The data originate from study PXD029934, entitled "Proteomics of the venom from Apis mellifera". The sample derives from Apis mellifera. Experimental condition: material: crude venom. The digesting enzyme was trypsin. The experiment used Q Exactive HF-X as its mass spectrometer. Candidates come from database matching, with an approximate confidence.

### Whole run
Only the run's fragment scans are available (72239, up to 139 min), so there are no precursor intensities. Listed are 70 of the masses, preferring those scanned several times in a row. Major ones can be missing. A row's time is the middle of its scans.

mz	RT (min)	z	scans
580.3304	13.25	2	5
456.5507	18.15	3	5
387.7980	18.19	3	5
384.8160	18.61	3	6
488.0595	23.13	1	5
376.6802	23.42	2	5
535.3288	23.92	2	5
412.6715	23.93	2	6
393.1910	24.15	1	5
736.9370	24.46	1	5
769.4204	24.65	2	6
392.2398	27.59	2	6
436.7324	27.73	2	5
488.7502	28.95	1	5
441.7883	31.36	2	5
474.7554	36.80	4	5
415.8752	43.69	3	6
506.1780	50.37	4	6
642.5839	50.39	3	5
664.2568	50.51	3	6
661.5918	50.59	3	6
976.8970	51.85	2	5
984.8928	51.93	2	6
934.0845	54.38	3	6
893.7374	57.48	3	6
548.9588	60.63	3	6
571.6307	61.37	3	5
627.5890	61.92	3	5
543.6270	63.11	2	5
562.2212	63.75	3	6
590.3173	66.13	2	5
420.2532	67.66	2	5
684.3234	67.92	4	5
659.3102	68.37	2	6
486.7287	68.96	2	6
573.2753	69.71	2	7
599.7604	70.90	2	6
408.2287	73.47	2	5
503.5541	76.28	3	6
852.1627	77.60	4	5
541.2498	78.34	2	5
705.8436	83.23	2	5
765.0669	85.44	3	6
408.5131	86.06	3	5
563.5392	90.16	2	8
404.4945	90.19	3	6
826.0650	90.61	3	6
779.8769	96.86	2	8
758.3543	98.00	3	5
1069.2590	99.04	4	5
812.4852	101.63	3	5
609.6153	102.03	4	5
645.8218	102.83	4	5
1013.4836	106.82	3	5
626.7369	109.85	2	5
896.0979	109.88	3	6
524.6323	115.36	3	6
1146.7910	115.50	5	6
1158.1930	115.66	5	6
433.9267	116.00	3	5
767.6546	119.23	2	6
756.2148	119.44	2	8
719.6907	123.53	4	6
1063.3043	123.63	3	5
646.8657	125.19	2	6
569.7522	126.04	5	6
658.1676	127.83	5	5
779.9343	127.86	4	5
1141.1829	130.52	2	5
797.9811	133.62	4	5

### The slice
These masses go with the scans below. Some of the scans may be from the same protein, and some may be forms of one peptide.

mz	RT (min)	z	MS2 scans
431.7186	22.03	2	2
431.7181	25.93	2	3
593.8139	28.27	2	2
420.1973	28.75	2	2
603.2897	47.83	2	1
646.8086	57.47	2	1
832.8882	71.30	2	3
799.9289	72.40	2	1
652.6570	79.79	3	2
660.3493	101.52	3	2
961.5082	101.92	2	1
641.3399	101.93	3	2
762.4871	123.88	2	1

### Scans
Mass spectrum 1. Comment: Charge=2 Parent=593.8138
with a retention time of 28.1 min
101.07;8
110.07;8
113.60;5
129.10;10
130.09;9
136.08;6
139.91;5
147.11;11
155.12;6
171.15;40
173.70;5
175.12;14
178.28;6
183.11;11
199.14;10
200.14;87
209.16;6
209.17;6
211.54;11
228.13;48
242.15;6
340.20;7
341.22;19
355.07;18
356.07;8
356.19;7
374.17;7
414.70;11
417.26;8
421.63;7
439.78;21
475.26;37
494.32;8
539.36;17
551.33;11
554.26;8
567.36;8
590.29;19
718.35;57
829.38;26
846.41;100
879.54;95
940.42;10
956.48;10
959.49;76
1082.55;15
Proposed peptide: NLLQQDSVNR (prob. 99%)
Source protein: DnaJ homolog shv (LOC552223, A0A7M7GXL7)
Assigned peaks:
mz,ion
101.07,imm(Q)
175.12,y1
200.14,a2
228.13,b2
242.15,int(LQ)
341.22,b3
414.70,y7-H2O 2+
475.26,y4
590.29,y5
718.35,y6
829.38,y7-NH3
846.41,y7
959.49,y8

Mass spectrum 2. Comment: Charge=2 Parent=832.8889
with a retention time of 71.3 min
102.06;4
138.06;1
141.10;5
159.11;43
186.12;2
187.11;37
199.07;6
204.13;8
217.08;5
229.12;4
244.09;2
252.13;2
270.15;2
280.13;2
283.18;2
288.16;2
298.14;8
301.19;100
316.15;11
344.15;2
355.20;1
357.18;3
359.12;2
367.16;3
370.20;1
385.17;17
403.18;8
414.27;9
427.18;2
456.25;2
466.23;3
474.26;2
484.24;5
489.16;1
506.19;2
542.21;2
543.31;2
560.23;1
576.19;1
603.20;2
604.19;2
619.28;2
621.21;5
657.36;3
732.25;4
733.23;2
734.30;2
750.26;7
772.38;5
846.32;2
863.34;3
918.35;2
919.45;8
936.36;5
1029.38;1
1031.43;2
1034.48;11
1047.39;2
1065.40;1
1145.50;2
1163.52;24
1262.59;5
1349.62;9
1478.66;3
Proposed peptide: not identified

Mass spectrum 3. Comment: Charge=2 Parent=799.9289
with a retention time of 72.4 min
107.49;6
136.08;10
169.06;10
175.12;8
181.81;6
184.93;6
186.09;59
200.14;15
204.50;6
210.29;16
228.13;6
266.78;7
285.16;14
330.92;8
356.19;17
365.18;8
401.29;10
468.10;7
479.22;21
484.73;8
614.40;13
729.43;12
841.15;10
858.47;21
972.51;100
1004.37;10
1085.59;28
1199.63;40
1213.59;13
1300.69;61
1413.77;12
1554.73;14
Proposed peptide: GQLTNINEDNVLLR (prob. 99%)
Source protein: Ferritin (LOC551651, A0A7M7MU23)
Assigned peaks:
mz,ion
169.06,b2-NH3
175.12,y1
186.09,b2
200.14,int(NI-CO)
228.13,int(NI)
401.29,y3
614.40,y5
729.43,y6
858.47,y7
972.51,y8
1085.59,y9
1199.63,y10
1300.69,y11
1413.77,y12

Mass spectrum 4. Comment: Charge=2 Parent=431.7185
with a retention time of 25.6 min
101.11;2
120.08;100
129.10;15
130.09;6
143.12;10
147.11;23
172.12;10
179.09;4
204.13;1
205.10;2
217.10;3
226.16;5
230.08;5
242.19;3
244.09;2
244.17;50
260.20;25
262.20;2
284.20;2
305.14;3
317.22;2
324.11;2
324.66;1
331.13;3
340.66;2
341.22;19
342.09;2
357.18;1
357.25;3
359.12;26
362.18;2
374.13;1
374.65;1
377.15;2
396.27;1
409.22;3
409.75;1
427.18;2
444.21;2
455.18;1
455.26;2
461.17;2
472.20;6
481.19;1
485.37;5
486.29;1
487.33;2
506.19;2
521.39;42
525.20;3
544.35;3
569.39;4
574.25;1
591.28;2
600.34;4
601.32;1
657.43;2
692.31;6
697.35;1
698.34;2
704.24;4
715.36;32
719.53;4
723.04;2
Proposed peptide: FDNEIPK (prob. 99%)
Source protein: Icarapin-like (Q5BLY4)
Assigned peaks:
mz,ion
101.11,imm(K)
120.08,imm(F)
129.10,y1-H2O
130.09,y1-NH3
147.11,y1
226.16,y2-H2O
230.08,int(DN)
244.09,int(NE)
244.17,y2
357.18,int(NEI)
357.25,y3
359.12,int(DNE)
377.15,b3
472.20,int(DNEI)
486.29,y4
506.19,b4
600.34,y5
697.35,y6-H2O
698.34,y6-NH3
715.36,y6

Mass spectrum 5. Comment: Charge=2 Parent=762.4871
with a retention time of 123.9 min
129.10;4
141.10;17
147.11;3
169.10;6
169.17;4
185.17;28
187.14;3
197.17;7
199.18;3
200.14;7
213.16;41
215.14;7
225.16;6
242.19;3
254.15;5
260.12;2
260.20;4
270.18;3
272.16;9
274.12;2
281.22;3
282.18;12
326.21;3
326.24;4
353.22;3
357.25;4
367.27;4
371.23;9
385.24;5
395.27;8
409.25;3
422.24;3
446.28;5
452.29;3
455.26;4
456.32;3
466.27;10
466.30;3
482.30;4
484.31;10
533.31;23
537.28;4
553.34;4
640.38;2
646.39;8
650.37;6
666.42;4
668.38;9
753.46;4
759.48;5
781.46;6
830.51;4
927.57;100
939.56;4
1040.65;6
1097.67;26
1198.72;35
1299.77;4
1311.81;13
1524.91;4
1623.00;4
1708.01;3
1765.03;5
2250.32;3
Proposed peptide: VLLTGLPALISWIK (prob. 75%)
Assigned peaks:
mz,ion
129.10,y1-H2O
141.10,int(PA-CO)
147.11,y1
169.10,int(PA)
185.17,a2
187.14,int(LT-CO)
213.16,b2
215.14,int(LT)
242.19,y2-H2O
254.15,int(LTG-H2O)
260.20,y2
272.16,int(LTG)
274.12,int(SW)
282.18,int(LPA)
326.24,b3
385.24,int(LLTG)
395.27,int(LPAL)
446.28,y3
456.32,a5
466.30,b5-H2O
482.30,int(PALIS)
484.31,b5
533.31,y4
646.39,y5
668.38,int(PALISW)
759.48,y6
830.51,y7
927.57,y8
1040.65,y9
1097.67,y10
1198.72,y11
1311.81,y12

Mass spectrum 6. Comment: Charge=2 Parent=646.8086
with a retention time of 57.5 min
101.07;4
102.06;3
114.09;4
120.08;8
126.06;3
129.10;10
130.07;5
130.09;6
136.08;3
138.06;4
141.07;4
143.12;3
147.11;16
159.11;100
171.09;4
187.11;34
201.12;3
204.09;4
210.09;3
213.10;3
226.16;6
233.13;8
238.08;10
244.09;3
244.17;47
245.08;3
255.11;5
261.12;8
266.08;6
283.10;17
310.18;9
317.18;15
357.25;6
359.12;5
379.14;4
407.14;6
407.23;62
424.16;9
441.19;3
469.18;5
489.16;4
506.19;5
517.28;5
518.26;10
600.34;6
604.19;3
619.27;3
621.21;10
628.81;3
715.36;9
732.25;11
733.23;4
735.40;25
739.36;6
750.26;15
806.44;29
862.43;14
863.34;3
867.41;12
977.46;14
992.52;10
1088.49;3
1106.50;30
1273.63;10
Compared with scan 4, this peptide measures about 430.18 Da heavier. Shared peaks include scan 4's y1, y2, y3, y5 and y6.
Proposed peptide: SVEDFDNEIPK (prob. 90%)
Source protein: Icarapin-like (Q5BLY4)
Assigned peaks:
mz,ion
102.06,imm(E)
120.08,imm(F)
129.10,y1-H2O
130.09,y1-NH3
147.11,y1
159.11,a2
187.11,b2
226.16,y2-H2O
244.09,int(NE)
244.17,y2
245.08,int(ED)
357.25,y3
359.12,int(DNE)
506.19,int(FDNE)
600.34,y5
715.36,y6
862.43,y7
977.46,y8
1088.49,y9-H2O
1106.50,y9

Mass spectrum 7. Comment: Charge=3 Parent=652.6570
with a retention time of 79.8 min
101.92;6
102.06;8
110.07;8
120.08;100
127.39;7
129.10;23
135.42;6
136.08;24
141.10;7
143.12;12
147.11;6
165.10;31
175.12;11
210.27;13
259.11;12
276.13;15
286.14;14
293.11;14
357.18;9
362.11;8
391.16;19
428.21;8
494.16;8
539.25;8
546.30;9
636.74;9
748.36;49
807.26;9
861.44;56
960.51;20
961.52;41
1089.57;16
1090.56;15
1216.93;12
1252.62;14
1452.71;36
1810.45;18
Proposed peptide: FQDLGAAYEVLSDNEKR isolated at M+1 (prob. 99%)
Source protein: DnaJ homolog shv (LOC552223, A0A7M7GXL7)
Assigned peaks:
mz,ion
102.06,imm(E)
120.08,imm(F)
136.08,imm(Y)
175.12,y1
259.11,b2-NH3
276.13,b2
286.14,int(DLG)
293.11,int(YE)
357.18,int(QDL)
391.16,b3
546.30,y4
748.36,y6
861.44,y7
960.51,y8
961.52,y8 isotope
1252.62,y10

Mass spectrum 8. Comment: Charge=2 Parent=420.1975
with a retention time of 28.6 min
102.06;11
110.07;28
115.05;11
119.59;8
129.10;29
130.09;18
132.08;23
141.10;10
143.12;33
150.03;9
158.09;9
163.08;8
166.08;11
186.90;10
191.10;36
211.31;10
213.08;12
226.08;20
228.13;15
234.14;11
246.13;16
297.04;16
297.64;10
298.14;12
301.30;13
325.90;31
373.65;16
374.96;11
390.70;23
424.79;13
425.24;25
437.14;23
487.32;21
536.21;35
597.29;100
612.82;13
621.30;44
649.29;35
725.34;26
Proposed peptide: NQGDVLTA and a sodium ion in place of a proton (+21.982 Da), position not fixed by the fragments (prob. 90%)
Source protein: Icarapin-like (Q5BLY4)
Assigned peaks:
mz,ion
191.10,y2
226.08,b2-NH3
437.14,b4
536.21,b5
597.29,y6
621.30,a6
649.29,b6
725.34,y7

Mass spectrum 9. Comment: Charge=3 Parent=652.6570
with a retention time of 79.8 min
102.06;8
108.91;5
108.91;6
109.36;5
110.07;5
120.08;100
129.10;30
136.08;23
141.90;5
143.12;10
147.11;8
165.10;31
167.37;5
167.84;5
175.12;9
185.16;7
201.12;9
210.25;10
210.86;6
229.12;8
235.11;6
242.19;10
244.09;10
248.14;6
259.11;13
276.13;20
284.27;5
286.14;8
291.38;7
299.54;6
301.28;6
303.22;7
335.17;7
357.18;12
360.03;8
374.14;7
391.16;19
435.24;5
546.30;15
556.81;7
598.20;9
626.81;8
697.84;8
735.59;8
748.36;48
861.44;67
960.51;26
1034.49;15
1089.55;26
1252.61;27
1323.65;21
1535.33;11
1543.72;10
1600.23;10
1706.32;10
Proposed peptide: FQDLGAAYEVLSDNEKR isolated at M+1 (prob. 99%)
Source protein: DnaJ homolog shv (LOC552223, A0A7M7GXL7)
Assigned peaks:
mz,ion
102.06,imm(E)
120.08,imm(F)
136.08,imm(Y)
175.12,y1
201.12,int(LS)
229.12,int(DL)
235.11,int(AY)
244.09,int(QD)
248.14,a2
259.11,b2-NH3
276.13,b2
286.14,int(DLG)
303.22,y2
357.18,int(QDL)
391.16,b3
546.30,y4
626.81,y10 2+
697.84,y12 2+
748.36,y6
861.44,y7
960.51,y8
1089.55,y9
1252.61,y10
1323.65,y11

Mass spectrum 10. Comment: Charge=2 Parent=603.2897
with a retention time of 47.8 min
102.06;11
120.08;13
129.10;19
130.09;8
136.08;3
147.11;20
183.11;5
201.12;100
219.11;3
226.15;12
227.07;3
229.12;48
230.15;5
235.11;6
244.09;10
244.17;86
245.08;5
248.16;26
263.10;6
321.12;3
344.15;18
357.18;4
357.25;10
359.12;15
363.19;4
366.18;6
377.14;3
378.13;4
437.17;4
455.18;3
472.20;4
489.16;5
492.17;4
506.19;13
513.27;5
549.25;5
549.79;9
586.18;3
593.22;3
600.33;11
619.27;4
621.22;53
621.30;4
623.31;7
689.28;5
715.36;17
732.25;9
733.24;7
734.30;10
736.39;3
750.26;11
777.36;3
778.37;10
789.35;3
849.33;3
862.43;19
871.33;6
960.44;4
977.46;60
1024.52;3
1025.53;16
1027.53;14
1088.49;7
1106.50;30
Against scan 6, this peptide measures about 87.04 Da lighter. Recurring here: that scan's y1, y2, y3, y5, y6, y7, y8 and y9.
Proposed peptide: VEDFDNEIPK (prob. 99%)
Source protein: Icarapin-like (Q5BLY4)
Assigned peaks:
mz,ion
102.06,imm(E)
120.08,imm(F)
129.10,y1-H2O
130.09,y1-NH3
147.11,y1
201.12,a2
226.15,y2-H2O
227.07,int(ED-H2O)
229.12,b2
235.11,int(DF-CO)
244.09,int(NE)
244.17,y2
245.08,int(ED)
263.10,int(DF)
344.15,b3
357.18,int(NEI)
357.25,y3
359.12,int(DNE)
377.14,int(FDN)
378.13,int(DFD)
472.20,int(DNEI)
492.17,int(DFDN)
506.19,int(FDNE)
600.33,y5
715.36,y6
849.33,b7
862.43,y7
960.44,y8-NH3
977.46,y8
1088.49,y9-H2O
1106.50,y9

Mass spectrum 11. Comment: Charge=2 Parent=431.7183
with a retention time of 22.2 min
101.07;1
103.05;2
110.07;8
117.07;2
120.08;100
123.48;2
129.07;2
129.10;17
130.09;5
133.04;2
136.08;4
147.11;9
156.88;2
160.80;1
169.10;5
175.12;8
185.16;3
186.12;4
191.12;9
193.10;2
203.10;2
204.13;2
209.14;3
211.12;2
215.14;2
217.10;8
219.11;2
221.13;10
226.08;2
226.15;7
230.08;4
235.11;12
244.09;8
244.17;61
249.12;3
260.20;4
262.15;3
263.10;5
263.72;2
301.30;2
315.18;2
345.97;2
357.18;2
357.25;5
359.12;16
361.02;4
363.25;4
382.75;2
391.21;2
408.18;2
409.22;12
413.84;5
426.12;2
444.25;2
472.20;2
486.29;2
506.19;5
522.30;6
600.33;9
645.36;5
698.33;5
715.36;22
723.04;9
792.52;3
Same precursor as scan 4, but 3 min earlier. Recurring here: scan 4's b4, y1, y2, y3, y4, y5 and y6.
Proposed peptide: FDNEIPK (prob. 99%)
Source protein: Icarapin-like (Q5BLY4)
Assigned peaks:
mz,ion
120.08,imm(F)
129.10,y1-H2O
130.09,y1-NH3
147.11,y1
226.08,int(NE-H2O)
226.15,y2-H2O
230.08,int(DN)
235.11,a2
244.09,int(NE)
244.17,y2
263.10,b2
357.18,int(NEI)
357.25,y3
359.12,int(DNE)
472.20,int(DNEI)
486.29,y4
506.19,b4
600.33,y5
698.33,y6-NH3
715.36,y6

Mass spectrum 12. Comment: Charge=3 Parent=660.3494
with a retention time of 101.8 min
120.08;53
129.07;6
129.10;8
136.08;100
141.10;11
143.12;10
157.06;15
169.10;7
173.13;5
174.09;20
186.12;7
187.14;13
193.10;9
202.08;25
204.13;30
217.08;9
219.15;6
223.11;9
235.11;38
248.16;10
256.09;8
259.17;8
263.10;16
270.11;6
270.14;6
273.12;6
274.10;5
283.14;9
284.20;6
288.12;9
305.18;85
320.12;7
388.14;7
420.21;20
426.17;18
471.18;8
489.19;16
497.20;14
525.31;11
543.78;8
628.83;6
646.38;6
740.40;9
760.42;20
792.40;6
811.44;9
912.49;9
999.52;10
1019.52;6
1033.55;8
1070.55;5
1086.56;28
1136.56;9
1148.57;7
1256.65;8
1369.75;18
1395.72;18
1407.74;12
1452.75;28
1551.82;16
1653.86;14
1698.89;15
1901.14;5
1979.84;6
Proposed peptide: DFYAILGISSTASQHAIK[Carbamidomethyl] (prob. 60%) or DFYAILGISSTASQH[Carbamidomethyl]AIK (prob. 10%)
Source protein: DnaJ homolog shv (LOC552223, A0A7M7GXL7), if the peptide is right
Assigned peaks (top candidate):
mz,ion
120.08,imm(F)
136.08,imm(Y)
186.12,y1-H2O
204.13,y1
235.11,a2
263.10,b2
284.20,int(ILG)
426.17,b3
497.20,b4
525.31,y4
543.78,y10 2+
628.83,y12 2+
740.40,y6
811.44,y7
912.49,y8
999.52,y9
1086.56,y10
1256.65,y12
1369.75,y13

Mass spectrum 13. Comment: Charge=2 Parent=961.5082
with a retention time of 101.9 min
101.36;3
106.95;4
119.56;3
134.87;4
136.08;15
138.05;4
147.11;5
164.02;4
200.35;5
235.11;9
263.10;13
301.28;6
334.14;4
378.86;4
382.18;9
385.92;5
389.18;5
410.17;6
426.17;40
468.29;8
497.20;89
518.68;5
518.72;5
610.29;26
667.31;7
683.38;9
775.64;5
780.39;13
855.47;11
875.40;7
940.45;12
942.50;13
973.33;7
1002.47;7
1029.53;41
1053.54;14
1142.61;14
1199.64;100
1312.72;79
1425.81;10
Proposed peptide: DFYAILGISSTASQHAIK (prob. 99%)
Source protein: DnaJ homolog shv (LOC552223, A0A7M7GXL7)
Assigned peaks:
mz,ion
136.08,imm(Y)
147.11,y1
235.11,a2
263.10,b2
382.18,int(FYA)
426.17,b3
468.29,y4
497.20,b4
610.29,b5
683.38,y6
780.39,b7
855.47,y8
942.50,y9
1029.53,y10
1142.61,y11
1199.64,y12
1312.72,y13
1425.81,y14

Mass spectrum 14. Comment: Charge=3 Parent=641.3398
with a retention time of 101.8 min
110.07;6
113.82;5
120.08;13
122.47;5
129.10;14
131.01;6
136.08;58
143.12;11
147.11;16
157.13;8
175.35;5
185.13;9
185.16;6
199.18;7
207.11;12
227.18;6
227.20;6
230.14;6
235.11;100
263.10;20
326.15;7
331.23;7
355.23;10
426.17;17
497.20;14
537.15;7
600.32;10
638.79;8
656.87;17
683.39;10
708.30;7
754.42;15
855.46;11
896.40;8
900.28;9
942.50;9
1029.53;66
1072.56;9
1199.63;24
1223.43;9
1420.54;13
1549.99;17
Same neutral mass as scan 13, at another charge and at about the same time. Shared peaks include that scan's b3, b4, y1, y6, y8, y9, y10 and y12.
Proposed peptide: DFYAILGISSTASQHAIK (prob. 99%)
Source protein: DnaJ homolog shv (LOC552223, A0A7M7GXL7)
Assigned peaks:
mz,ion
110.07,imm(H)
120.08,imm(F)
129.10,y1-H2O
136.08,imm(Y)
147.11,y1
157.13,int(AI-CO)
185.13,int(AI)
199.18,int(IL-CO)
227.18,int(IL)
235.11,a2
263.10,b2
331.23,y3
355.23,int(AILG)
426.17,b3
497.20,b4
600.32,y12 2+
656.87,y13 2+
683.39,y6
754.42,y7
855.46,y8
942.50,y9
1029.53,y10
1199.63,y12

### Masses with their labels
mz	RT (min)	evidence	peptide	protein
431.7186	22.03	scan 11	FDNEIPK	Icarapin-like (Q5BLY4)
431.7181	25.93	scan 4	FDNEIPK	Icarapin-like (Q5BLY4)
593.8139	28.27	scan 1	NLLQQDSVNR	DnaJ homolog shv (A0A7M7GXL7)
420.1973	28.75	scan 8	NQGDVLTA with a sodium ion in place of a proton (+21.982 Da); the site is not settled	Icarapin-like (Q5BLY4)
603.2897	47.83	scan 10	VEDFDNEIPK	Icarapin-like (Q5BLY4)
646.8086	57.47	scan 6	SVEDFDNEIPK	Icarapin-like (Q5BLY4)
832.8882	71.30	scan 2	unknown	-
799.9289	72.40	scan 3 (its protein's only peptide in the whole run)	GQLTNINEDNVLLR	Ferritin (A0A7M7MU23) (rests on one peptide)
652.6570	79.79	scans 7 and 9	FQDLGAAYEVLSDNEKR isolated at M+1	DnaJ homolog shv (A0A7M7GXL7)
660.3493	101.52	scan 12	DFYAILGISSTASQHAIK[Carbamidomethyl] (uncertain)	DnaJ homolog shv (A0A7M7GXL7), if the peptide is right
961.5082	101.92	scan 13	DFYAILGISSTASQHAIK	DnaJ homolog shv (A0A7M7GXL7)
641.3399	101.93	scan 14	DFYAILGISSTASQHAIK	DnaJ homolog shv (A0A7M7GXL7)
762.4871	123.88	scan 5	VLLTGLPALISWIK (uncertain)	-

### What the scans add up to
- Scans 1, 7, 9, 13 and 14: 3 peptides of DnaJ homolog shv (LOC552223, A0A7M7GXL7). These scans cover residues 34-51, 76-92 and 349-358 of its 366 residues. Scan 12 may belong here too.
- Scans 4, 6, 8, 10 and 11: 4 peptides of Icarapin-like (Q5BLY4). These scans cover residues 205-223 of its 223 residues.